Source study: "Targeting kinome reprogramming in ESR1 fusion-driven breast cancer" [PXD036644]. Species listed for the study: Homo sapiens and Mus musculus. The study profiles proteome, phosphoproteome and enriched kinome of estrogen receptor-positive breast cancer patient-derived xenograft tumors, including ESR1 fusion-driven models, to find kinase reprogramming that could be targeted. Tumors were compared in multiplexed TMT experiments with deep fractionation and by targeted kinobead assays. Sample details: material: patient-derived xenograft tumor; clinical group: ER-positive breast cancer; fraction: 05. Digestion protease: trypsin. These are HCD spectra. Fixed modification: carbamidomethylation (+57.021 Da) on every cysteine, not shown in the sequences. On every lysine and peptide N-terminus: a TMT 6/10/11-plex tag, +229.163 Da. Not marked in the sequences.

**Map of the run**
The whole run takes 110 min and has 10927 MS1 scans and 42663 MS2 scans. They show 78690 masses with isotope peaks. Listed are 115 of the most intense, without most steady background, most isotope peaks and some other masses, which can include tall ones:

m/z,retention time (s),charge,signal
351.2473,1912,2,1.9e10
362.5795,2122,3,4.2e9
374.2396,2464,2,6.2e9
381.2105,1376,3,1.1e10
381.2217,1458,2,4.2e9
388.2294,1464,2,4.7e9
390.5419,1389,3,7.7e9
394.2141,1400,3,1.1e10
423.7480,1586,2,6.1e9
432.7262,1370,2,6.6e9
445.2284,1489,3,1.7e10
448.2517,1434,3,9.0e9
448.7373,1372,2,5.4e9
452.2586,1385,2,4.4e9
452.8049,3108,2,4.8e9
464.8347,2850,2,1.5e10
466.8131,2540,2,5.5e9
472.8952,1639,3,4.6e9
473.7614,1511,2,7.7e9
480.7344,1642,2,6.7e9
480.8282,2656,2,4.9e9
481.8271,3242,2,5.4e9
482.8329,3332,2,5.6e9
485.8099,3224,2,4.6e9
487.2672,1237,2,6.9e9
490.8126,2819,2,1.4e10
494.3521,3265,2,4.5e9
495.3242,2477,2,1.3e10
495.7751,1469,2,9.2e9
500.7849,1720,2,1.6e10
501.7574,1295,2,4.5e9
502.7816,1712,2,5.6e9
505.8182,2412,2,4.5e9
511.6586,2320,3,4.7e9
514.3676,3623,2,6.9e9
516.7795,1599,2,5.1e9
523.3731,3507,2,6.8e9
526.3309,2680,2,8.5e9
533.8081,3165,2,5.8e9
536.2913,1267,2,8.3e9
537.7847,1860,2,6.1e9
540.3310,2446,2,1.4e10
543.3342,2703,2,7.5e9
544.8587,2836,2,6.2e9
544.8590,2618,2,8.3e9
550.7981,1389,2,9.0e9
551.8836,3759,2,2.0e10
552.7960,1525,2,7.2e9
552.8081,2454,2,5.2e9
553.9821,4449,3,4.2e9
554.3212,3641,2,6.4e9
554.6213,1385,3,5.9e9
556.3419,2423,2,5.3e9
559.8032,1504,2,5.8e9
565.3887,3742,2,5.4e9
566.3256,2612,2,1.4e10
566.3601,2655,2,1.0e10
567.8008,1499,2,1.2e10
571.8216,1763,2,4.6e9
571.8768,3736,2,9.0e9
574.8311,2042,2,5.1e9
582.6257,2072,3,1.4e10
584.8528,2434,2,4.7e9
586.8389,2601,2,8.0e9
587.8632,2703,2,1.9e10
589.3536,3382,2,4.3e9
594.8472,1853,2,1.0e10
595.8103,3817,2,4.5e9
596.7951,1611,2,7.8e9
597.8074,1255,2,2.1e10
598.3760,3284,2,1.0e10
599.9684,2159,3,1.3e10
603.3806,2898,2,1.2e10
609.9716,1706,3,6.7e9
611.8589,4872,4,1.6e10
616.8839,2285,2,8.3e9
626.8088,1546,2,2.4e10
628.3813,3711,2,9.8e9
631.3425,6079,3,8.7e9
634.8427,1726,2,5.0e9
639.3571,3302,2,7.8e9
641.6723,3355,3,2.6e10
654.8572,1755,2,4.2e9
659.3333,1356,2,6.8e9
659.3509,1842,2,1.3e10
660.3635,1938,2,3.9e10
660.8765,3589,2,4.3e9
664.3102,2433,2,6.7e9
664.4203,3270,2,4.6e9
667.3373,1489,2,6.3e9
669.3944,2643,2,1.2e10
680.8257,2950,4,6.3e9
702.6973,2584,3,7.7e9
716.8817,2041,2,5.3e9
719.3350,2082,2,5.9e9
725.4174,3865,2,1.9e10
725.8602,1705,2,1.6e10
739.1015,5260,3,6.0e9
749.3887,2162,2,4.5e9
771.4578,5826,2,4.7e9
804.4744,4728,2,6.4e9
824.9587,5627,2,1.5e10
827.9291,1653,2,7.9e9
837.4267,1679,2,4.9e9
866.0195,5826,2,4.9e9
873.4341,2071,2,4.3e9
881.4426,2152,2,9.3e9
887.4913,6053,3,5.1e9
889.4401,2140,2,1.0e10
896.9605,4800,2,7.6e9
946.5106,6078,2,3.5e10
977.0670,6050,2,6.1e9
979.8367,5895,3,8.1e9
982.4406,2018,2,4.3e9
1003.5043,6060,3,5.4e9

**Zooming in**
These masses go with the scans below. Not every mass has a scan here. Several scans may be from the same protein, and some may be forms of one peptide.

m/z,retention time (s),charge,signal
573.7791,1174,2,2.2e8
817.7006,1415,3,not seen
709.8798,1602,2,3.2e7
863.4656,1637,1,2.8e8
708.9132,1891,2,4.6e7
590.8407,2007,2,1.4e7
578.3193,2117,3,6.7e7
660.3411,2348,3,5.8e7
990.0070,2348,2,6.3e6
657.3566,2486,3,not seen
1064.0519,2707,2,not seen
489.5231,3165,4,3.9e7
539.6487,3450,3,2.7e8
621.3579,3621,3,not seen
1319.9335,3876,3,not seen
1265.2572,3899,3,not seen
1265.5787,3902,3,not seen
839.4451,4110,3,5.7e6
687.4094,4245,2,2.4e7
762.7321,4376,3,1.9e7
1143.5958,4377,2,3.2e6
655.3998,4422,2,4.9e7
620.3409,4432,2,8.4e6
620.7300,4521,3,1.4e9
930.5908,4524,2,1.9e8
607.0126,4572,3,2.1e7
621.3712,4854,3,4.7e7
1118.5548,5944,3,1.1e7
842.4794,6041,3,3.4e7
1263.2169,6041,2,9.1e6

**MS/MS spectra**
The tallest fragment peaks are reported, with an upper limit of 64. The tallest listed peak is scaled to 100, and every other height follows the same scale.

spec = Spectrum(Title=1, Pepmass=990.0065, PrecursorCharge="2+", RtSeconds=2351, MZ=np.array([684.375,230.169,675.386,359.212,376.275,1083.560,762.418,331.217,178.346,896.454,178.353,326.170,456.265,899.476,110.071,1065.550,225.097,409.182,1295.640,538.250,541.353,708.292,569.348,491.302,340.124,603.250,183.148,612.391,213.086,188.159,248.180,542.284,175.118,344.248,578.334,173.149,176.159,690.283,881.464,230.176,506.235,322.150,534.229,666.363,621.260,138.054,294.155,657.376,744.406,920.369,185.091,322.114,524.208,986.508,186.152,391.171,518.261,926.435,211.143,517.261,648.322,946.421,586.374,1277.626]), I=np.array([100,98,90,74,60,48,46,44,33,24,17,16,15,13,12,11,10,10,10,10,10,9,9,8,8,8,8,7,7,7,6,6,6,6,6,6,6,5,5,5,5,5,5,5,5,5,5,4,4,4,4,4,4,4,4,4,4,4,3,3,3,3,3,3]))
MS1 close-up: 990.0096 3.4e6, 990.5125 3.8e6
Candidate peptides:
  EPLDPDPSHSPSDK, very high, 99%
Source protein: Torsin-1A-interacting protein 2 (TOR1AIP2, Q8NFQ8)
Marked peaks: 376.275 is y1 | 491.302 is y2 | 578.334 is y3 | 675.386 is y4 | 762.418 is y5 | 899.476 is y6 | 986.508 is y7 | 1083.560 is y8 | 542.284 is y8^2 | 1295.640 is y10 | 648.322 is y10^2 | 359.212 is b1 | 456.265 is b2 | 569.348 is b3 | 684.375 is b4 | 896.454 is b6 | 657.376 is y4-H2O | 744.406 is y5-H2O | 881.464 is y6-H2O | 1065.550 is y8-H2O | 1277.626 is y10-H2O | 666.363 is b4-H2O | 331.217 is a1 | 541.353 is a3 | 183.148 is int PL-CO | 185.091 is int PS | 211.143 is int PL | 213.086 is int DP | 225.097 is int SH | 322.150 is int PSH | 326.170 is int PLD | 409.182 is int PSHS | 506.235 is int PSHSP | 534.229 is int PDPSH | 538.250 is int PLDPD | 621.260 is int PDPSHS | 110.071 is immonium H | 230.169 is intact tag

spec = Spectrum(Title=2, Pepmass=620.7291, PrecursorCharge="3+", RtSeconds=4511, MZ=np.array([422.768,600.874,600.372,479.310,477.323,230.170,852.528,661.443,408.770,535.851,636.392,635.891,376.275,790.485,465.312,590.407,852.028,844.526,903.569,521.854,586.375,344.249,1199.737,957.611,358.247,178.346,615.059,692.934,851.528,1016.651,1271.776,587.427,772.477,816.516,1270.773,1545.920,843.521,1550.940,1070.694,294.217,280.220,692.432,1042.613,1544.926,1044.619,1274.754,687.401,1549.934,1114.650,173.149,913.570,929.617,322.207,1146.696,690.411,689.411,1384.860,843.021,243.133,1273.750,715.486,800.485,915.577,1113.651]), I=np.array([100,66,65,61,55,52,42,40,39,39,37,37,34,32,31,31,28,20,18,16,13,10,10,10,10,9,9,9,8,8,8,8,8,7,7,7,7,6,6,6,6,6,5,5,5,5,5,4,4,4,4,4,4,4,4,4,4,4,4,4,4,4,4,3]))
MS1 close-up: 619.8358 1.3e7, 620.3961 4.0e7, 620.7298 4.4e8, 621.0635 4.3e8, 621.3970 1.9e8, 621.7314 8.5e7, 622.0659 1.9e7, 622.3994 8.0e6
Candidate peptides:
  KQELLEALTK, very high, 99%
Source protein: X-ray repair cross-complementing protein 6 (XRCC6, P12956)
Marked peaks: 376.275 is y1 | 477.323 is y2 | 590.407 is y3 | 661.443 is y4 | 790.485 is y5 | 903.569 is y6 | 1016.651 is y7 | 1273.750 is y9 | 587.427 is b1 | 294.217 is b1^2 | 715.486 is b2 | 358.247 is b2^2 | 844.526 is b3 | 422.768 is b3^2 | 957.611 is b4 | 479.310 is b4^2 | 1070.694 is b5 | 535.851 is b5^2 | 1199.737 is b6 | 600.372 is b6^2 | 1270.773 is b7 | 635.891 is b7^2 | 692.432 is b8^2 | 772.477 is y5-H2O | 929.617 is a4 | 615.059 is prec-NH3^3 | 243.133 is int EL | 230.170 is intact tag | 600.874 is b6^2+i | 636.392 is b7^2+i | 692.934 is b8^2+i | 1271.776 is b7+i | 1274.754 is y9+i

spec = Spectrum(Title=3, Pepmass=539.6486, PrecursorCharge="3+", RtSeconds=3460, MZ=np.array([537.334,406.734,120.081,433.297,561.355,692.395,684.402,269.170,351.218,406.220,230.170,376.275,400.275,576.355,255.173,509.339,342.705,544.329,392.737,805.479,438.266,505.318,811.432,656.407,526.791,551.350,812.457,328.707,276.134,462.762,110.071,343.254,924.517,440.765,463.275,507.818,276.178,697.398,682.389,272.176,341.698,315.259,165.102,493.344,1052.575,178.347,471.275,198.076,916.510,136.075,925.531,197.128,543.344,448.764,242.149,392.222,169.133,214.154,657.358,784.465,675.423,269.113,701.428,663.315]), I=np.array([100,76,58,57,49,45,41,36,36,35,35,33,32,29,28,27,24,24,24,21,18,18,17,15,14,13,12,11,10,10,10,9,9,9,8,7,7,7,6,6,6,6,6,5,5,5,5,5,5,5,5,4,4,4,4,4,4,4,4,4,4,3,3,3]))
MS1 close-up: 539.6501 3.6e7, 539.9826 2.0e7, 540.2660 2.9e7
Candidate peptides:
  IGHFQLMQGK, very high, 99%
Source protein: Isovaleryl-CoA dehydrogenase, mitochondrial (IVD, P26440)
Marked peaks: 376.275 is y1 | 433.297 is y2 | 561.355 is y3 | 692.395 is y4 | 805.479 is y5 | 343.254 is b1 | 400.275 is b2 | 537.334 is b3 | 269.170 is b3^2 | 684.402 is b4 | 342.705 is b4^2 | 812.457 is b5 | 406.734 is b5^2 | 463.275 is b6^2 | 543.344 is y3-H2O | 544.329 is y3-NH3 | 916.510 is y6-NH3 | 315.259 is a1 | 509.339 is a3 | 656.407 is a4 | 784.465 is a5 | 214.154 is int QL-CO | 242.149 is int QL | 276.134 is int FQ | 110.071 is immonium H | 120.081 is immonium F | 230.170 is intact tag

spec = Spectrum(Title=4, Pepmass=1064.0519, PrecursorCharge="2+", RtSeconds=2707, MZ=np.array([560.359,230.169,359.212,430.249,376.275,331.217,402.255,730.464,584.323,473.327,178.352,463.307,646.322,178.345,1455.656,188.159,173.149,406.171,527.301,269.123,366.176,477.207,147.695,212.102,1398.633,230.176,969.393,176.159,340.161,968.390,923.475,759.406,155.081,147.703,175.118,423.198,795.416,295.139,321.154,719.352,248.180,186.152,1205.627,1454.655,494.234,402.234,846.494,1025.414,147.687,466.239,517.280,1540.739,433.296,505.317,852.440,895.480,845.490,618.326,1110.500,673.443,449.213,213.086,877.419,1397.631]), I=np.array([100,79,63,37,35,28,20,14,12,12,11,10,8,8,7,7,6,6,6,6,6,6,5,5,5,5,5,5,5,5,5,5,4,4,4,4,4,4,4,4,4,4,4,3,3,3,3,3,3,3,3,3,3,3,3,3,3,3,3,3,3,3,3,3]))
Candidate peptides:
  EAPGPNGATEEDGIPSK, very high, 99%
Source protein: Choline-phosphate cytidylyltransferase A (Pcyt1a, P49586, Mus musculus)
Marked peaks: 376.275 is y1 | 463.307 is y2 | 560.359 is y3 | 673.443 is y4 | 730.464 is y5 | 845.490 is y6 | 359.212 is b1 | 430.249 is b2 | 527.301 is b3 | 584.323 is b4 | 795.416 is b6 | 852.440 is b7 | 923.475 is b8 | 1397.631 is b12 | 1454.655 is b13 | 331.217 is a1 | 402.255 is a2 | 895.480 is a8 | 155.081 is int PG | 212.102 is int PN | 269.123 is int GPN | 340.161 is int PNGA | 366.176 is int PGPN | 423.198 is int PGPNG | 494.234 is int PGPNGA | 230.169 is intact tag

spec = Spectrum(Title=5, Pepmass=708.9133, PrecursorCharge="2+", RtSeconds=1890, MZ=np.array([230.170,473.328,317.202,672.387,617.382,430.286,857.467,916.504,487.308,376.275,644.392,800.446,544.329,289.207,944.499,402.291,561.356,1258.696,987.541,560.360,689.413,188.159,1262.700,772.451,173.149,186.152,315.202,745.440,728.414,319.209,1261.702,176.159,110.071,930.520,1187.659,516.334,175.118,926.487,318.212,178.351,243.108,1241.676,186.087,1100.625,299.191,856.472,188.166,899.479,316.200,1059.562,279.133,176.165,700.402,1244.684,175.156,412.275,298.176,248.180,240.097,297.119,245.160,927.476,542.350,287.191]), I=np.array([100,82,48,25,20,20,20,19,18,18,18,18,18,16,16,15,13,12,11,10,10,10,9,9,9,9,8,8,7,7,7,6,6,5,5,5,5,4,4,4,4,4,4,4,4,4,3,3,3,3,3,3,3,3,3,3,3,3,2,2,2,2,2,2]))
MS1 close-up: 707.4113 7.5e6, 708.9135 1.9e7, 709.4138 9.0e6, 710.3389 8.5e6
Candidate peptides:
  SLGGQQGSPK, very high, 99%
Source protein: IQ motif and SEC7 domain-containing protein 1 (IQSEC1, Q6DN90)
Marked peaks: 376.275 is y1 | 473.328 is y2 | 560.360 is y3 | 617.382 is y4 | 745.440 is y5 | 930.520 is y7 | 987.541 is y8 | 1100.625 is y9 | 317.202 is b1 | 430.286 is b2 | 487.308 is b3 | 544.329 is b4 | 672.387 is b5 | 800.446 is b6 | 857.467 is b7 | 944.499 is b8 | 542.350 is y3-H2O | 728.414 is y5-NH3 | 856.472 is y6-NH3 | 412.275 is b2-H2O | 926.487 is b8-H2O | 927.476 is b8-NH3 | 289.207 is a1 | 402.291 is a2 | 516.334 is a4 | 644.392 is a5 | 772.451 is a6 | 916.504 is a8 | 700.402 is prec-NH3^2 | 186.087 is int GQ | 243.108 is int GGQ | 230.170 is intact tag

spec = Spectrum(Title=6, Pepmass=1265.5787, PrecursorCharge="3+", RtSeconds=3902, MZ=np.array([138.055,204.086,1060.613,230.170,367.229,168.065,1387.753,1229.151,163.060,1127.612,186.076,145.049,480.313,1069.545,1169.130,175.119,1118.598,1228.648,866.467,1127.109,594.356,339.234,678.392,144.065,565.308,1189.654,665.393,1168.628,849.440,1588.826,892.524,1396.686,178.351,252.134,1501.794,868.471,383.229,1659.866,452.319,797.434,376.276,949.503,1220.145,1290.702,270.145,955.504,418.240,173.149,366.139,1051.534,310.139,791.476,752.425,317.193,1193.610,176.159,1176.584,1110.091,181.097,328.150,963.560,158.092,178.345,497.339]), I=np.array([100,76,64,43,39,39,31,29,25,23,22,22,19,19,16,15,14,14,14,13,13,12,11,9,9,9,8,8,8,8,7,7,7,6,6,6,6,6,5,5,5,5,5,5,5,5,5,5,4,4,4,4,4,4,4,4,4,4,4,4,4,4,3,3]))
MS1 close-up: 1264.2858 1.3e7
Candidate peptides:
  HLNASNPTEPATIIFTAAR, glycosylated (about 1540 Da of glycan, composition uncertain), taking the precursor as the M+1 isotope peak, high, 90%
Source protein: Torsin-1A-interacting protein 2 (TOR1AIP2, Q8NFQ8)
Marked peaks: 175.119 is y1 | 317.193 is y3 | 418.240 is y4 | 565.308 is y5 | 678.392 is y6 | 791.476 is y7 | 892.524 is y8 | 963.560 is y9 | 1060.613 is y10 | 1189.654 is y11 | 1290.702 is y12 | 1387.753 is y13 | 1501.794 is y14 | 1588.826 is y15 | 1659.866 is y16 | 367.229 is b1 | 480.313 is b2 | 594.356 is b3 | 665.393 is b4 | 752.425 is b5 | 866.467 is b6 | 1193.610 is b9 | 158.092 is y1-NH3 | 849.440 is b6-NH3 | 1176.584 is b9-NH3 | 339.234 is a1 | 452.319 is a2 | 138.055 is oxonium HexNAc fragment | 144.065 is oxonium HexNAc fragment | 168.065 is oxonium HexNAc-2H2O | 186.076 is oxonium HexNAc-H2O | 204.086 is oxonium HexNAc | 366.139 is oxonium HexHexNAc | 1127.109 is Y0^2 | 1228.648 is Y1^2 | 252.134 is int PAT-H2O | 270.145 is int PAT | 310.139 is int PTE-H2O | 328.150 is int PTE | 383.229 is int PATI | 230.170 is intact tag | 1127.612 is Y0^2+i | 1229.151 is Y1^2+i

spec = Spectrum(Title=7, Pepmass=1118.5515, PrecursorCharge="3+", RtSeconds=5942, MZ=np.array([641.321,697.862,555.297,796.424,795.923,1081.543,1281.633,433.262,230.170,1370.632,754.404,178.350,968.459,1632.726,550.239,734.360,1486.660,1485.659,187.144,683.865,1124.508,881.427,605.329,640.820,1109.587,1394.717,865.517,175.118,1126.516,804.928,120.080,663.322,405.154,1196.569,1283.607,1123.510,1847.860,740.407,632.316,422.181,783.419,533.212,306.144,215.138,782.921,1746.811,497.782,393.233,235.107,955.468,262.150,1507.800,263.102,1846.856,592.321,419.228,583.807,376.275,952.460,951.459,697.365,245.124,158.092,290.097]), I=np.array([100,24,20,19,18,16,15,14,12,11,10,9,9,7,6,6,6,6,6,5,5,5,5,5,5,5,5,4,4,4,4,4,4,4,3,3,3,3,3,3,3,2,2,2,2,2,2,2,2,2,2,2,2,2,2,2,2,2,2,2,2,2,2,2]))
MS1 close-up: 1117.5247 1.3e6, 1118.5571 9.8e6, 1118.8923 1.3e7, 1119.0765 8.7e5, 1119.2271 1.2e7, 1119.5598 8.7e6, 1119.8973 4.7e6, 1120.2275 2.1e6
Candidate peptides:
  YKDEDGDLITIFDSSDLSFAIQCSR, very high, 99%
Source protein: Protein TFG (TFG, Q92734)
Marked peaks: 175.118 is y1 | 262.150 is y2 | 422.181 is y3 | 550.239 is y4 | 663.322 is y5 | 734.360 is y6 | 881.427 is y7 | 968.459 is y8 | 1081.543 is y9 | 1196.569 is y10 | 1283.607 is y11 | 1370.632 is y12 | 1485.659 is y13 | 1632.726 is y14 | 1846.856 is y16 | 393.233 is b1 | 865.517 is b3 | 433.262 is b3^2 | 497.782 is b4^2 | 1109.587 is b5 | 555.297 is b5^2 | 583.807 is b6^2 | 1281.633 is b7 | 641.321 is b7^2 | 1394.717 is b8 | 697.862 is b8^2 | 1507.800 is b9 | 754.404 is b9^2 | 804.928 is b10^2 | 158.092 is y1-NH3 | 245.124 is y2-NH3 | 405.154 is y3-NH3 | 533.212 is y4-NH3 | 632.316 is b7-H2O^2 | 795.923 is b10-H2O^2 | 187.144 is int IT-CO | 215.138 is int IT | 235.107 is int SF | 263.102 is int FD | 290.097 is int DSS | 306.144 is int SFA | 419.228 is int LSFA | 120.080 is immonium F | 230.170 is intact tag | 796.424 is b10-H2O^2+i | 1486.660 is y13+i | 1847.860 is y16+i

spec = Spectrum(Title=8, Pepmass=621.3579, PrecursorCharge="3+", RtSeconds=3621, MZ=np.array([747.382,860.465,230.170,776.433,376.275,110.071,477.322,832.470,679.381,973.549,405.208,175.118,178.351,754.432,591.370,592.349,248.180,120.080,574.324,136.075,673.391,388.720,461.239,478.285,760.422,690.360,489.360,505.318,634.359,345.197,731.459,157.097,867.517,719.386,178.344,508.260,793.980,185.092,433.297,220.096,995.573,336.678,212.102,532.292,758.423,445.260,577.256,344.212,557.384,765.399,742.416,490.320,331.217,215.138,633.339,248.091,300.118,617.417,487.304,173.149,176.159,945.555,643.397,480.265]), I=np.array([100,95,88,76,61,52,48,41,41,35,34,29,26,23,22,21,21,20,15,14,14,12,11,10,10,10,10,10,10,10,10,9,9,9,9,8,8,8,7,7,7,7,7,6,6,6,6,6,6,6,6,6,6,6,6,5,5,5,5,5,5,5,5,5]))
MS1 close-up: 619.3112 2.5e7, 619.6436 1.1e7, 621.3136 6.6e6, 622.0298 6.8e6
Candidate peptides:
  NTSTGGLLLPSDTK, very high, 99%
Source protein: X-ray repair cross-complementing protein 6 (XRCC6, P12956)
Marked peaks: 376.275 is y1 | 477.322 is y2 | 592.349 is y3 | 679.381 is y4 | 776.433 is y5 | 388.720 is y5^2 | 344.212 is b1 | 445.260 is b2 | 532.292 is b3 | 633.339 is b4 | 690.360 is b5 | 747.382 is b6 | 860.465 is b7 | 973.549 is b8 | 758.423 is y5-H2O | 719.386 is a6 | 832.470 is a7 | 945.555 is a8 | 157.097 is int PS-CO | 185.092 is int PS | 300.118 is int PSD | 230.170 is intact tag

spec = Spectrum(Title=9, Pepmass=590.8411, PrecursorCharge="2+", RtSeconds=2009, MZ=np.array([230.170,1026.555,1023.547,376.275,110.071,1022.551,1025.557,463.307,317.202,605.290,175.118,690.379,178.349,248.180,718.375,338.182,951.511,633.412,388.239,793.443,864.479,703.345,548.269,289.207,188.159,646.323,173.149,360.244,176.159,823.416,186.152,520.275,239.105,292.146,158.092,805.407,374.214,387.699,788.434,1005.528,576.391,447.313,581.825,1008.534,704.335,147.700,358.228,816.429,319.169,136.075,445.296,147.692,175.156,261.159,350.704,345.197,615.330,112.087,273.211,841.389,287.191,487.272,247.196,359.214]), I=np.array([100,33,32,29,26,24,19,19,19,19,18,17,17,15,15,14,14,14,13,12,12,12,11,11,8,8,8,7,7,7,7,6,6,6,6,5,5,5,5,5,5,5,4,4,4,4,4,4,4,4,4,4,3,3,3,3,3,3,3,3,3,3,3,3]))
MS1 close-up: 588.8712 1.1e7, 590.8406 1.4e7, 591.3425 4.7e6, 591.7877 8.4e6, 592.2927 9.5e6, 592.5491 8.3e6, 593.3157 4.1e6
Candidate peptides:
  SACGLSK, very high, 99%
Source protein: Torsin-1A-interacting protein 2 (TOR1AIP2, Q8NFQ8)
Marked peaks: 376.275 is y1 | 463.307 is y2 | 576.391 is y3 | 633.412 is y4 | 793.443 is y5 | 864.479 is y6 | 317.202 is b1 | 388.239 is b2 | 548.269 is b3 | 605.290 is b4 | 718.375 is b5 | 805.407 is b6 | 445.296 is y2-H2O | 289.207 is a1 | 360.244 is a2 | 520.275 is a3 | 690.379 is a5 | 230.170 is intact tag

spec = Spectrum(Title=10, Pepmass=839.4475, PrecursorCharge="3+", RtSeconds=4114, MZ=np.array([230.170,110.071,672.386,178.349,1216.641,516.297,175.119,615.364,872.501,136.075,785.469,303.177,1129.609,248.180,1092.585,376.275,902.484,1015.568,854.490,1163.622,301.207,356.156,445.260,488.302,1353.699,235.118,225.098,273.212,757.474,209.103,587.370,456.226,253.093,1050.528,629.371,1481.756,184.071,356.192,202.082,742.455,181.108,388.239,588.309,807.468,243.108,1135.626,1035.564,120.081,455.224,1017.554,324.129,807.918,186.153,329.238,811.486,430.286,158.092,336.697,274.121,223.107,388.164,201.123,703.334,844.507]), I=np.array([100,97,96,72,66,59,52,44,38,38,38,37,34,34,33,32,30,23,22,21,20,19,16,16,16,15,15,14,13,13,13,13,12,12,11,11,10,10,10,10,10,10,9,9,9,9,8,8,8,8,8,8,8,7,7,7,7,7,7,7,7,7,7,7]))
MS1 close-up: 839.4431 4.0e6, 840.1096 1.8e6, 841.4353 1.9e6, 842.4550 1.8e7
Candidate peptides:
  ASGAVGLSYGAHSNLCINQLVR, very high, 99%
Source protein: Isovaleryl-CoA dehydrogenase, mitochondrial (IVD, P26440)
Marked peaks: 175.119 is y1 | 629.371 is y5 | 742.455 is y6 | 902.484 is y7 | 1015.568 is y8 | 1129.609 is y9 | 1216.641 is y10 | 1353.699 is y11 | 1481.756 is y13 | 301.207 is b1 | 388.239 is b2 | 445.260 is b3 | 516.297 is b4 | 615.364 is b5 | 672.386 is b6 | 785.469 is b7 | 872.501 is b8 | 1035.564 is b9 | 1092.585 is b10 | 1163.622 is b11 | 807.918 is b15^2 | 158.092 is y1-NH3 | 854.490 is b8-H2O | 1017.554 is b9-H2O | 273.212 is a1 | 488.302 is a4 | 587.370 is a5 | 757.474 is a7 | 844.507 is a8 | 1135.626 is a11 | 181.108 is int AH-CO | 184.071 is int SN-H2O | 201.123 is int LS | 202.082 is int SN | 209.103 is int AH | 225.098 is int HS | 243.108 is int NQ | 274.121 is int LC | 356.192 is int INQ | 388.164 is int NLC | 110.071 is immonium H | 136.075 is immonium Y | 230.170 is intact tag

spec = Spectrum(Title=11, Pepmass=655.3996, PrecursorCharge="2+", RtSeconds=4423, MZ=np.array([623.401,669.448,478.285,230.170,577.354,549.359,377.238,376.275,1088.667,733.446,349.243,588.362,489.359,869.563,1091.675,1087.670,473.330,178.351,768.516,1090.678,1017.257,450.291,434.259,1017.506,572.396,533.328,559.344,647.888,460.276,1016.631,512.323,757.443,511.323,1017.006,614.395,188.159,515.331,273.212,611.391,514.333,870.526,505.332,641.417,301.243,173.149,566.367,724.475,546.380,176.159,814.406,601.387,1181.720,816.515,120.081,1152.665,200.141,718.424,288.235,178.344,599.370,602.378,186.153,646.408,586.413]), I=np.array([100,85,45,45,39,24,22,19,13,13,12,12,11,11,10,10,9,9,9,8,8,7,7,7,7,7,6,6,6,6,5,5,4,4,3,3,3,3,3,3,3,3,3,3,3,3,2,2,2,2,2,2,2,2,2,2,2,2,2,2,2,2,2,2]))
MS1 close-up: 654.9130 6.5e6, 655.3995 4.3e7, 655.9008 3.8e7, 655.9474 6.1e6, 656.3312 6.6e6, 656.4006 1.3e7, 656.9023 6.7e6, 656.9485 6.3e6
Candidate peptides:
  FTVPM[+15.9949]LK, very high, 99%
Source protein: X-ray repair cross-complementing protein 6 (XRCC6, P12956)
Marked peaks: 376.275 is y1 | 489.359 is y2 | 733.446 is y4 | 377.238 is b1 | 478.285 is b2 | 577.354 is b3 | 572.396 is y3-CH4SO | 669.448 is y4-CH4SO | 768.516 is y5-CH4SO | 869.563 is y6-CH4SO | 460.276 is b2-H2O | 559.344 is b3-H2O | 757.443 is b5-CH4SO | 870.526 is b6-CH4SO | 349.243 is a1 | 450.291 is a2 | 549.359 is a3 | 623.401 is prec-CH4SO^2 | 120.081 is immonium F | 230.170 is intact tag

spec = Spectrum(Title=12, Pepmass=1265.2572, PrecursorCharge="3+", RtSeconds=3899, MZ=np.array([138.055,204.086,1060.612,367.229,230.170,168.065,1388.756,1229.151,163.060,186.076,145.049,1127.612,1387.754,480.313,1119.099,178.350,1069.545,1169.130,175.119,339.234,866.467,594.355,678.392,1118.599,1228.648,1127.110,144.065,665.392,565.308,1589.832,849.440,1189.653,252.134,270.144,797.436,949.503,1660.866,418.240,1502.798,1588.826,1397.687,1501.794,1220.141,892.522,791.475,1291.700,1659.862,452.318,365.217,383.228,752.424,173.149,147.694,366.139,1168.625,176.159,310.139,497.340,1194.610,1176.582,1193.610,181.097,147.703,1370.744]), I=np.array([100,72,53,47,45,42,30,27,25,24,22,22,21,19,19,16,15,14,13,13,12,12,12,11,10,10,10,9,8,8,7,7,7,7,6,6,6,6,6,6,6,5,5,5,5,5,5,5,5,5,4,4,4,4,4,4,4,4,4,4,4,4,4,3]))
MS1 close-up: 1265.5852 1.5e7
Candidate peptides:
  HLN[+1540.5285]ASNPTEPATIIFTAAR, high, 90%
Source protein: Torsin-1A-interacting protein 2 (TOR1AIP2, Q8NFQ8)
Marked peaks: 175.119 is y1 | 418.240 is y4 | 565.308 is y5 | 678.392 is y6 | 791.475 is y7 | 892.522 is y8 | 1060.612 is y10 | 1189.653 is y11 | 1387.754 is y13 | 1501.794 is y14 | 1588.826 is y15 | 1659.862 is y16 | 367.229 is b1 | 480.313 is b2 | 594.355 is b3 | 665.392 is b4 | 752.424 is b5 | 866.467 is b6 | 1193.610 is b9 | 849.440 is b6-NH3 | 1176.582 is b9-NH3 | 339.234 is a1 | 452.318 is a2 | 138.055 is oxonium HexNAc fragment | 144.065 is oxonium HexNAc fragment | 168.065 is oxonium HexNAc-2H2O | 186.076 is oxonium HexNAc-H2O | 204.086 is oxonium HexNAc | 366.139 is oxonium HexHexNAc | 1127.110 is Y0^2 | 1228.648 is Y1^2 | 252.134 is int PAT-H2O | 270.144 is int PAT | 383.228 is int PATI | 230.170 is intact tag | 1127.612 is Y0^2+i | 1194.610 is b9+i | 1229.151 is Y1^2+i | 1388.756 is y13+i | 1502.798 is y14+i | 1589.832 is y15+i | 1660.866 is y16+i

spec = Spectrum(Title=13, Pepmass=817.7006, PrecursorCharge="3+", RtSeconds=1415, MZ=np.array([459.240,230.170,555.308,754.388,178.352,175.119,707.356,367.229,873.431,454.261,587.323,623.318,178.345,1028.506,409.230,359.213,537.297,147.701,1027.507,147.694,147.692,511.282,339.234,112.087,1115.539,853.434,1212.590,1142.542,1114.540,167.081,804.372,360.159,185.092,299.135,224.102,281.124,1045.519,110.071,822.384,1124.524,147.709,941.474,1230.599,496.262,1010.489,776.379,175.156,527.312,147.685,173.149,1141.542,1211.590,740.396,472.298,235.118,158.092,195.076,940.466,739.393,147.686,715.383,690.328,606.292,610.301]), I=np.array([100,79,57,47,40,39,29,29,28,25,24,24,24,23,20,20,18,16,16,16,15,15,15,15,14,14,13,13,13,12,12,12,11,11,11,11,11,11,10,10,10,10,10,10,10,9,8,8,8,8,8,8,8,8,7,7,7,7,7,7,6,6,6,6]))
Candidate peptides: no reliable match

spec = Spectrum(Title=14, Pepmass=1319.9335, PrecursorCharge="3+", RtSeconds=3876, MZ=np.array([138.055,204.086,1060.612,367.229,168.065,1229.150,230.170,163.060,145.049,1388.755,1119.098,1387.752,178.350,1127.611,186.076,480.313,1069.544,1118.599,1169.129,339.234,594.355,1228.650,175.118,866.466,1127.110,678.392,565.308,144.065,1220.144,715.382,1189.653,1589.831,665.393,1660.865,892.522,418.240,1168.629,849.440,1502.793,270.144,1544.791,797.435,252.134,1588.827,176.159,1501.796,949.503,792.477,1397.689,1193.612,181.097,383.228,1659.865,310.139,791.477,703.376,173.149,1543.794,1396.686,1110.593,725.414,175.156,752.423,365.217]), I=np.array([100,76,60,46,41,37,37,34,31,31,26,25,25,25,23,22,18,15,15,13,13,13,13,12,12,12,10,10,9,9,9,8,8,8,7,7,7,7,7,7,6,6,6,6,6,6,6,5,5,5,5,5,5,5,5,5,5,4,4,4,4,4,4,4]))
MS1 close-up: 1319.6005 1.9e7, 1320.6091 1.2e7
Candidate peptides:
  HLN[+1702.5813]ASNPTEPATIIFTAAR at M+2, high, 90%
Source protein: Torsin-1A-interacting protein 2 (TOR1AIP2, Q8NFQ8)
Marked peaks: 175.118 is y1 | 418.240 is y4 | 565.308 is y5 | 678.392 is y6 | 791.477 is y7 | 892.522 is y8 | 1060.612 is y10 | 1189.653 is y11 | 1387.752 is y13 | 1501.796 is y14 | 1588.827 is y15 | 1659.865 is y16 | 367.229 is b1 | 480.313 is b2 | 594.355 is b3 | 665.393 is b4 | 752.423 is b5 | 866.466 is b6 | 1193.612 is b9 | 849.440 is b6-NH3 | 339.234 is a1 | 138.055 is oxonium HexNAc fragment | 144.065 is oxonium HexNAc fragment | 168.065 is oxonium HexNAc-2H2O | 186.076 is oxonium HexNAc-H2O | 204.086 is oxonium HexNAc | 1127.110 is Y0^2 | 1228.650 is Y1^2 | 252.134 is int PAT-H2O | 270.144 is int PAT | 383.228 is int PATI | 230.170 is intact tag | 792.477 is y7+i | 1127.611 is Y0^2+i | 1229.150 is Y1^2+i | 1388.755 is y13+i | 1502.793 is y14+i | 1589.831 is y15+i | 1660.865 is y16+i

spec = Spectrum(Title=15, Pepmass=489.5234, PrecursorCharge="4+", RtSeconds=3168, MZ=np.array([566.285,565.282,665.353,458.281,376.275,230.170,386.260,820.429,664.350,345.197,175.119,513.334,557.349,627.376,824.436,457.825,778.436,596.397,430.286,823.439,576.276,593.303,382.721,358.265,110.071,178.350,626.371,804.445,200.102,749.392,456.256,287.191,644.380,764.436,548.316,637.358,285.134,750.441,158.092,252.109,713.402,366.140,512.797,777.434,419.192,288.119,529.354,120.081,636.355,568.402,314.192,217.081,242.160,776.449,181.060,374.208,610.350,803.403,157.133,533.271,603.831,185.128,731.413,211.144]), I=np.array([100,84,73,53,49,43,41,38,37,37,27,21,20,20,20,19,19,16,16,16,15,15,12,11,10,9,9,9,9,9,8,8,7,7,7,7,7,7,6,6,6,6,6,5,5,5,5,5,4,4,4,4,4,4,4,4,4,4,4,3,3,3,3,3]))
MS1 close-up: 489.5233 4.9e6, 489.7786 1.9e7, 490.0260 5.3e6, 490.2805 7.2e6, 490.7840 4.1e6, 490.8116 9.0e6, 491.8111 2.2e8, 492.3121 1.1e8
Candidate peptides:
  DLVSSEALFHNHK, very high, 99%
Source protein: Spectrin alpha chain, erythrocytic 1 (Spta1, P08032, Mus musculus)
Marked peaks: 376.275 is y1 | 513.334 is y2 | 627.376 is y3 | 314.192 is y3^2 | 764.436 is y4 | 382.721 is y4^2 | 456.256 is y5^2 | 512.797 is y6^2 | 548.316 is y7^2 | 345.197 is b1 | 458.281 is b2 | 557.349 is b3 | 644.380 is b4 | 731.413 is b5 | 358.265 is y1-H2O | 610.350 is y3-NH3 | 374.208 is y4-NH3^2 | 603.831 is y8-H2O^2 | 626.371 is b4-H2O | 713.402 is b5-H2O | 430.286 is a2 | 529.354 is a3 | 288.119 is int SEA | 110.071 is immonium H | 120.081 is immonium F | 230.170 is intact tag

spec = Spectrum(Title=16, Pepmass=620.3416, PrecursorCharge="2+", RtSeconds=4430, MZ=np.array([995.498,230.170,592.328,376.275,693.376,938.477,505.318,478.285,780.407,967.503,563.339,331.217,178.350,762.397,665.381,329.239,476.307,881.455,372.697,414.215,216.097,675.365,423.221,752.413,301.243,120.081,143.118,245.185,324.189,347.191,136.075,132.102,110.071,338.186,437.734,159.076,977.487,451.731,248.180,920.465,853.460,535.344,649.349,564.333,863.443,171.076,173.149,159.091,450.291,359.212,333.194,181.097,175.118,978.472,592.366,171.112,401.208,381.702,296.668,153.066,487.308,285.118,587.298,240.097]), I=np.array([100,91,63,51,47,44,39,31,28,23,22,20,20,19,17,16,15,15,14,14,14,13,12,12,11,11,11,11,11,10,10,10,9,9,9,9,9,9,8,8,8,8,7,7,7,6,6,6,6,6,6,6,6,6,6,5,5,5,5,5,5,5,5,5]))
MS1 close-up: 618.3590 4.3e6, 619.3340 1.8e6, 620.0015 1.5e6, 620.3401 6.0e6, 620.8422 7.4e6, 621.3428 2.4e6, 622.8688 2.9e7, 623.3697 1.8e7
Candidate peptides:
  TFNTSTGGLL, very high, 99%
Source protein: X-ray repair cross-complementing protein 6 (XRCC6, P12956)
Marked peaks: 132.102 is y1 | 245.185 is y2 | 762.397 is y8 | 331.217 is b1 | 478.285 is b2 | 592.328 is b3 | 693.376 is b4 | 780.407 is b5 | 881.455 is b6 | 938.477 is b7 | 995.498 is b8 | 675.365 is b4-H2O | 863.443 is b6-H2O | 920.465 is b7-H2O | 977.487 is b8-H2O | 978.472 is b8-NH3 | 450.291 is a2 | 564.333 is a3 | 665.381 is a4 | 752.413 is a5 | 853.460 is a6 | 967.503 is a8 | 143.118 is int GL-CO | 159.076 is int TG | 171.112 is int GL | 216.097 is int NT | 120.081 is immonium F | 230.170 is intact tag

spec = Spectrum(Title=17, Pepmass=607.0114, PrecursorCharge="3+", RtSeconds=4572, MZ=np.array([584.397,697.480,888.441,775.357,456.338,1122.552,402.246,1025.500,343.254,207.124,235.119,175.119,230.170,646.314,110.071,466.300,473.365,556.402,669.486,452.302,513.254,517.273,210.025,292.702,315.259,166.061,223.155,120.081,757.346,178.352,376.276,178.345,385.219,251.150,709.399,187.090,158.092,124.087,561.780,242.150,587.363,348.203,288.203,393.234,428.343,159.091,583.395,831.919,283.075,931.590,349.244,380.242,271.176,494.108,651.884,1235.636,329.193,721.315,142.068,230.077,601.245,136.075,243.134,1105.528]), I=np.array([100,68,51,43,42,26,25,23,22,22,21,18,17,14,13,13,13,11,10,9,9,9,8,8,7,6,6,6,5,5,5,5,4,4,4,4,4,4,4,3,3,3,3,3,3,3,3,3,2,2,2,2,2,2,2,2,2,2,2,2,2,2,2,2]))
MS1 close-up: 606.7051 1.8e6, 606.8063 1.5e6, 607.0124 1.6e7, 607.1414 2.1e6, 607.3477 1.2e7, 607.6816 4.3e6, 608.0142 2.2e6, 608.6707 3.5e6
Candidate peptides:
  LLQLPHIEEDNLR, very high, 99%
Source protein: Translocation protein SEC63 homolog (SEC63, Q9UGP8)
Marked peaks: 175.119 is y1 | 288.203 is y2 | 402.246 is y3 | 517.273 is y4 | 646.314 is y5 | 775.357 is y6 | 888.441 is y7 | 1025.500 is y8 | 513.254 is y8^2 | 1122.552 is y9 | 561.780 is y9^2 | 1235.636 is y10 | 343.254 is b1 | 456.338 is b2 | 584.397 is b3 | 697.480 is b4 | 931.590 is b6 | 466.300 is b6^2 | 587.363 is b8^2 | 651.884 is b9^2 | 709.399 is b10^2 | 158.092 is y1-NH3 | 271.176 is y2-NH3 | 385.219 is y3-NH3 | 757.346 is y6-H2O | 1105.528 is y9-NH3 | 315.259 is a1 | 428.343 is a2 | 556.402 is a3 | 669.486 is a4 | 207.124 is int PH-CO | 223.155 is int HI-CO | 230.077 is int DN | 235.119 is int PH | 242.150 is int LQ | 243.134 is int IE | 251.150 is int HI | 348.203 is int LPH | 721.315 is int PHIEED | 110.071 is immonium H | 230.170 is intact tag

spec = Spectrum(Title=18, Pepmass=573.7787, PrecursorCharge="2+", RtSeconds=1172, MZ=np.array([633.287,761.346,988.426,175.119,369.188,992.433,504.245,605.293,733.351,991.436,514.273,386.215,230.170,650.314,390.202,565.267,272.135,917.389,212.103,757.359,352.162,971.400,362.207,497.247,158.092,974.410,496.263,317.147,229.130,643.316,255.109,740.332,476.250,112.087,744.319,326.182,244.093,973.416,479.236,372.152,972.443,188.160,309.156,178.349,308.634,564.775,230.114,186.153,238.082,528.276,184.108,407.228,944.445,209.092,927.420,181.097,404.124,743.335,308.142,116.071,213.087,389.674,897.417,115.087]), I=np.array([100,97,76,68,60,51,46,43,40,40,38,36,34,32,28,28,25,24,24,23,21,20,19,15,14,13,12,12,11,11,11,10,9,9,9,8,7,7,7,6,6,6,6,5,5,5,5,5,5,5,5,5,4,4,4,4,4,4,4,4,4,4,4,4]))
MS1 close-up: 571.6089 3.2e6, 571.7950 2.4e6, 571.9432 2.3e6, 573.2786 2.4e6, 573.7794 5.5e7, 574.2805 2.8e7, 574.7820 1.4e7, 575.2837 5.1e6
Candidate peptides:
  CNEQPNR, very high, 99%
Source protein: Cytoplasmic FMR1-interacting protein 1 (CYFIP1, Q7L576) (or a close relative)
Marked peaks: 175.119 is y1 | 386.215 is y3 | 514.273 is y4 | 643.316 is y5 | 757.359 is y6 | 390.202 is b1 | 504.245 is b2 | 633.287 is b3 | 761.346 is b4 | 972.443 is b6 | 158.092 is y1-NH3 | 272.135 is y2-NH3 | 369.188 is y3-NH3 | 496.263 is y4-H2O | 497.247 is y4-NH3 | 740.332 is y6-NH3 | 743.335 is b4-H2O | 744.319 is b4-NH3 | 362.207 is a1 | 476.250 is a2 | 605.293 is a3 | 733.351 is a4 | 944.445 is a6 | 564.775 is prec-H2O^2 | 565.267 is prec-NH3^2 | 184.108 is int PN-CO | 212.103 is int PN | 244.093 is int NE | 372.152 is int NEQ | 112.087 is immonium R-NH3 | 230.170 is intact tag

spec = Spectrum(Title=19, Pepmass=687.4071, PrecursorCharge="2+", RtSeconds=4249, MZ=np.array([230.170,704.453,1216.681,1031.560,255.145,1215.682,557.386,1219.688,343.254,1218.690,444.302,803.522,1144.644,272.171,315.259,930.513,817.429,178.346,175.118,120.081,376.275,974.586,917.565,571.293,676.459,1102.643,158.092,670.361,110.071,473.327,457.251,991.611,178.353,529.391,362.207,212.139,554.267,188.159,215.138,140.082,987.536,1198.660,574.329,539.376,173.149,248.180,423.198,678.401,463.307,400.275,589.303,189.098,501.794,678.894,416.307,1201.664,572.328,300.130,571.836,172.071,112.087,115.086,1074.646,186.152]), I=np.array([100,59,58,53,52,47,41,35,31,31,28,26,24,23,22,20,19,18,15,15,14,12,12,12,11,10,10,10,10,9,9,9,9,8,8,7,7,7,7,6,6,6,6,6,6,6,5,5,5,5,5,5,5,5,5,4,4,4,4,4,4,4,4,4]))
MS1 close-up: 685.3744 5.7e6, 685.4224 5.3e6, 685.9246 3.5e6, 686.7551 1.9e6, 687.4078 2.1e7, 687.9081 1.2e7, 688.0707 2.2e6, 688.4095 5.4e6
Candidate peptides:
  LTLFVNGQPR, very high, 99%
Source protein: Protein TFG (TFG, Q92734)
Marked peaks: 175.118 is y1 | 272.171 is y2 | 457.251 is y4 | 571.293 is y5 | 670.361 is y6 | 817.429 is y7 | 930.513 is y8 | 1031.560 is y9 | 343.254 is b1 | 444.302 is b2 | 557.386 is b3 | 704.453 is b4 | 803.522 is b5 | 917.565 is b6 | 974.586 is b7 | 1102.643 is b8 | 158.092 is y1-NH3 | 255.145 is y2-NH3 | 554.267 is y5-NH3 | 539.376 is b3-H2O | 315.259 is a1 | 416.307 is a2 | 529.391 is a3 | 676.459 is a4 | 1074.646 is a8 | 678.401 is prec-H2O^2 | 678.894 is prec-NH3^2 | 172.071 is int NG | 215.138 is int TL | 300.130 is int NGQ | 362.207 is int TLF | 112.087 is immonium R-NH3 | 120.081 is immonium F | 230.170 is intact tag

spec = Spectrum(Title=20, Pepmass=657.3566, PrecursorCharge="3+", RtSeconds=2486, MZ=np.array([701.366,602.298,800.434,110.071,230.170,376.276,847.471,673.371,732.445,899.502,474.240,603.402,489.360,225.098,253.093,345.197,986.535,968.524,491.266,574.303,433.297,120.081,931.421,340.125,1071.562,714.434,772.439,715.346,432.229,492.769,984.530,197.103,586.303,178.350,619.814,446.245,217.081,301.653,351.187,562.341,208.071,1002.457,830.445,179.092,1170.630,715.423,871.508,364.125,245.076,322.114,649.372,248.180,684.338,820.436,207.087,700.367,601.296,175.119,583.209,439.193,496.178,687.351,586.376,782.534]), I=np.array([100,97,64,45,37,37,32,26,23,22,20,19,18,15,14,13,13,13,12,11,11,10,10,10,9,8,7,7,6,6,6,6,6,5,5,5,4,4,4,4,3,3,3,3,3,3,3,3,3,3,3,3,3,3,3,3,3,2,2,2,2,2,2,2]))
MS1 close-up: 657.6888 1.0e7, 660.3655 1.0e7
Candidate peptides:
  DEQVVVSHDENLK, very high, 99%
Source protein: Lysophospholipase D GDPD1 (GDPD1, Q8N9F7)
Marked peaks: 376.276 is y1 | 489.360 is y2 | 603.402 is y3 | 732.445 is y4 | 847.471 is y5 | 984.530 is y6 | 492.769 is y6^2 | 1071.562 is y7 | 1170.630 is y8 | 345.197 is b1 | 474.240 is b2 | 602.298 is b3 | 701.366 is b4 | 800.434 is b5 | 899.502 is b6 | 986.535 is b7 | 619.814 is b9^2 | 684.338 is b10^2 | 586.376 is y3-NH3 | 714.434 is y4-H2O | 715.423 is y4-NH3 | 830.445 is y5-NH3 | 968.524 is b7-H2O | 446.245 is a2 | 574.303 is a3 | 673.371 is a4 | 772.439 is a5 | 871.508 is a6 | 197.103 is int SH-CO | 207.087 is int SH-H2O | 217.081 is int DE-CO | 225.098 is int SH | 245.076 is int DE | 253.093 is int HD | 322.114 is int SHD-H2O | 340.125 is int SHD | 439.193 is int VSHD | 496.178 is int HDEN | 110.071 is immonium H | 230.170 is intact tag

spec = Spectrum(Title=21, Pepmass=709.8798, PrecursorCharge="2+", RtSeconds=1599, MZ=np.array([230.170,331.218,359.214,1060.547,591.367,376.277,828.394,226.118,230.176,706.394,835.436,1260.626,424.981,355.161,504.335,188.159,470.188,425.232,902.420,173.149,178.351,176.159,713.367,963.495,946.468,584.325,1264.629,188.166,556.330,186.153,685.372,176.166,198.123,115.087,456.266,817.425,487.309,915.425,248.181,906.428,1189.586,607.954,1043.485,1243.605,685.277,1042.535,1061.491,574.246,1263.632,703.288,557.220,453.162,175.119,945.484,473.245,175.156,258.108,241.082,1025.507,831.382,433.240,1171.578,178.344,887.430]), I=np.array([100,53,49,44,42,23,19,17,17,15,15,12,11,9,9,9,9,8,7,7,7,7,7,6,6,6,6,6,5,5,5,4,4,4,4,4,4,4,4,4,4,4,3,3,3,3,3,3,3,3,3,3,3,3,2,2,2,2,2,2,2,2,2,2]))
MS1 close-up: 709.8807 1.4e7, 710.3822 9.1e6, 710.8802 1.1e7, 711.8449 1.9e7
Candidate peptides:
  EPQEDSQK, very high, 99%
Source protein: Torsin-1A-interacting protein 2 (TOR1AIP2, Q8NFQ8)
Marked peaks: 376.277 is y1 | 504.335 is y2 | 591.367 is y3 | 706.394 is y4 | 835.436 is y5 | 963.495 is y6 | 1060.547 is y7 | 359.214 is b1 | 456.266 is b2 | 584.325 is b3 | 713.367 is b4 | 828.394 is b5 | 915.425 is b6 | 1043.485 is b7 | 487.309 is y2-NH3 | 817.425 is y5-H2O | 945.484 is y6-H2O | 946.468 is y6-NH3 | 473.245 is y6-H2O^2 | 1042.535 is y7-H2O | 331.218 is a1 | 556.330 is a3 | 685.372 is a4 | 887.430 is a6 | 198.123 is int PQ-CO | 226.118 is int PQ | 258.108 is int QE | 355.161 is int PQE | 470.188 is int PQED | 557.220 is int PQEDS | 685.277 is int PQEDSQ | 230.170 is intact tag

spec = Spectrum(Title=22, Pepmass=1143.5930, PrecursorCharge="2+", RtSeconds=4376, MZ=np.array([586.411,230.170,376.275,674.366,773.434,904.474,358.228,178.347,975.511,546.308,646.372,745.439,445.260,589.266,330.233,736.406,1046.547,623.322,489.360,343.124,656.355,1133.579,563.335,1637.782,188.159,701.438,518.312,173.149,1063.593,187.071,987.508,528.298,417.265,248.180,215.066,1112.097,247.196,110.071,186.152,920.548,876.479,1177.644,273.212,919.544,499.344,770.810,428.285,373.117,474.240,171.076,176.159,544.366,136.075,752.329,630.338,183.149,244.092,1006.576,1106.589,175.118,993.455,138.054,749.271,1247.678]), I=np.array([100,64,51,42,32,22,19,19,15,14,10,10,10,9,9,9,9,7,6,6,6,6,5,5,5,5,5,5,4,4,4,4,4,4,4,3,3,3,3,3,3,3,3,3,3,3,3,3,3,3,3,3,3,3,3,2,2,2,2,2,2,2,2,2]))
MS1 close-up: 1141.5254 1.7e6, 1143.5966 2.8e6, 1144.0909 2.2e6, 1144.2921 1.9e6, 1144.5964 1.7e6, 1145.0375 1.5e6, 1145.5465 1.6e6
Candidate peptides:
  QSTQVMAASM[+15.9949]SAFDPLK, very high, 99%
Source protein: Protein TFG (TFG, Q92734)
Marked peaks: 376.275 is y1 | 489.360 is y2 | 586.411 is y3 | 701.438 is y4 | 919.544 is y6 | 1006.576 is y7 | 358.228 is b1 | 445.260 is b2 | 546.308 is b3 | 674.366 is b4 | 773.434 is b5 | 904.474 is b6 | 975.511 is b7 | 1046.547 is b8 | 1133.579 is b9 | 1247.678 is y10-CH4SO | 528.298 is b3-H2O | 330.233 is a1 | 417.265 is a2 | 518.312 is a3 | 646.372 is a4 | 745.439 is a5 | 876.479 is a6 | 230.170 is intact tag | 920.548 is y6+i

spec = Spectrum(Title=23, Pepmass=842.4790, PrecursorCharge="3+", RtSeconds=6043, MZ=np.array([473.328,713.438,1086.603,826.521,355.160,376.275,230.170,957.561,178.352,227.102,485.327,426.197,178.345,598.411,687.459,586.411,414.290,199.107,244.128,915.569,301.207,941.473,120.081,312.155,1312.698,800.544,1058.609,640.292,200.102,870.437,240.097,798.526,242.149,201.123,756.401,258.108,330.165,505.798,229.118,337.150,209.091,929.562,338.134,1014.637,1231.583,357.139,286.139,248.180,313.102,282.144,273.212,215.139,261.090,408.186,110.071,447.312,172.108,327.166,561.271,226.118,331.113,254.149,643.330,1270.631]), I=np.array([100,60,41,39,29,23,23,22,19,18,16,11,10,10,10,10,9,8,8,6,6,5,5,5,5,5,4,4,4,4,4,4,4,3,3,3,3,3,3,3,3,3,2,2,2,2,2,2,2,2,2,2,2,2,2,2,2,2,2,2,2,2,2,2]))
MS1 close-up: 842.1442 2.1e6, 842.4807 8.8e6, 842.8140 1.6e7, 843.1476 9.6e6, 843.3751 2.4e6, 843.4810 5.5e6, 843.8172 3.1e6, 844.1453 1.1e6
Candidate peptides:
  ALALDLMEPEQAVDLTLPK, very high, 99%
Source protein: X-ray repair cross-complementing protein 6 (XRCC6, P12956)
Marked peaks: 376.275 is y1 | 473.328 is y2 | 586.411 is y3 | 687.459 is y4 | 800.544 is y5 | 915.569 is y6 | 1014.637 is y7 | 301.207 is b1 | 414.290 is b2 | 485.327 is b3 | 598.411 is b4 | 713.438 is b5 | 826.521 is b6 | 957.561 is b7 | 1086.603 is b8 | 1312.698 is b10 | 273.212 is a1 | 798.526 is a6 | 929.562 is a7 | 1058.609 is a8 | 172.108 is int QA-CO | 199.107 is int EP-CO | 200.102 is int QA | 201.123 is int LD-CO | 209.091 is int EP-H2O | 215.139 is int LT | 227.102 is int EP | 229.118 is int LD | 240.097 is int EQ-H2O | 258.108 is int EQ | 261.090 is int ME | 286.139 is int AVD | 312.155 is int DLT-H2O | 330.165 is int DLT | 337.150 is int PEQ-H2O | 355.160 is int PEQ | 426.197 is int PEQA | 640.292 is int PEQAVD | 230.170 is intact tag

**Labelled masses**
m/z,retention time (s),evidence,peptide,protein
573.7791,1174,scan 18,CNEQPNR,CYFIP1 (or a close relative)
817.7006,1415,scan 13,unknown,-
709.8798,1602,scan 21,EPQEDSQK,TOR1AIP2
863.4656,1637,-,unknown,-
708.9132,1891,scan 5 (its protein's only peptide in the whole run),SLGGQQGSPK,IQSEC1 (rests on one peptide)
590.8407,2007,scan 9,SACGLSK,TOR1AIP2
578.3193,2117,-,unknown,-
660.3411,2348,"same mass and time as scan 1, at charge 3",EPLDPDPSHSPSDK,TOR1AIP2
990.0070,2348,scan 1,EPLDPDPSHSPSDK,TOR1AIP2
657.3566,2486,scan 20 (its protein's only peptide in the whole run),DEQVVVSHDENLK,GDPD1 (rests on one peptide)
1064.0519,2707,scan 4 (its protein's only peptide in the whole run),EAPGPNGATEEDGIPSK,Pcyt1a (rests on one peptide)
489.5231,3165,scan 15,DLVSSEALFHNHK,Spta1
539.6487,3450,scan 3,IGHFQLMQGK,IVD
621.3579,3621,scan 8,NTSTGGLLLPSDTK,XRCC6
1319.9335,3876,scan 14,HLN[+1702.5813]ASNPTEPATIIFTAAR at M+2,TOR1AIP2
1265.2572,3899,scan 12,HLN[+1540.5285]ASNPTEPATIIFTAAR,TOR1AIP2
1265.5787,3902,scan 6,"HLNASNPTEPATIIFTAAR plus an N-glycan near 1540 Da; its composition is open, taking the precursor as the M+1 isotope peak",TOR1AIP2
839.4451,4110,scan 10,ASGAVGLSYGAHSNLCINQLVR,IVD
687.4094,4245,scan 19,LTLFVNGQPR,TFG
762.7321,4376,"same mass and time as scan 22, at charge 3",QSTQVMAASM[+15.9949]SAFDPLK,TFG
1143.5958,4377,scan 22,QSTQVMAASM[+15.9949]SAFDPLK,TFG
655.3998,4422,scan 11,FTVPM[+15.9949]LK,XRCC6
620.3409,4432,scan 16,TFNTSTGGLL,XRCC6
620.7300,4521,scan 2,KQELLEALTK,XRCC6
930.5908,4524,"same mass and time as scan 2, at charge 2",KQELLEALTK,XRCC6
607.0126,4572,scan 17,LLQLPHIEEDNLR,SEC63
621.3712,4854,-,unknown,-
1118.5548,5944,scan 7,YKDEDGDLITIFDSSDLSFAIQCSR,TFG
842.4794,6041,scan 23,ALALDLMEPEQAVDLTLPK,XRCC6
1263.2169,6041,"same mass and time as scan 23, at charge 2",ALALDLMEPEQAVDLTLPK,XRCC6

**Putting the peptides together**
- Scans 1, 6, 9, 12, 14 and 21: 4 peptides of Torsin-1A-interacting protein 2 (TOR1AIP2, Q8NFQ8). These scans cover residues 8-15, 45-51, 111-124 and 284-302 of its 470 residues.
- Scans 2, 8, 11, 16 and 23: 5 peptides of X-ray repair cross-complementing protein 6 (XRCC6, P12956). These scans cover residues 302-317, 492-510, 576-582 and 596-605 of its 609 residues.
- Scans 3 and 10: 2 peptides of Isovaleryl-CoA dehydrogenase, mitochondrial (IVD, P26440). These scans cover residues 121-142 and 319-328 of its 426 residues.
- Scans 7, 19 and 22: 3 peptides of Protein TFG (TFG, Q92734). These scans cover residues 58-82, 86-95 and 156-172 of its 400 residues.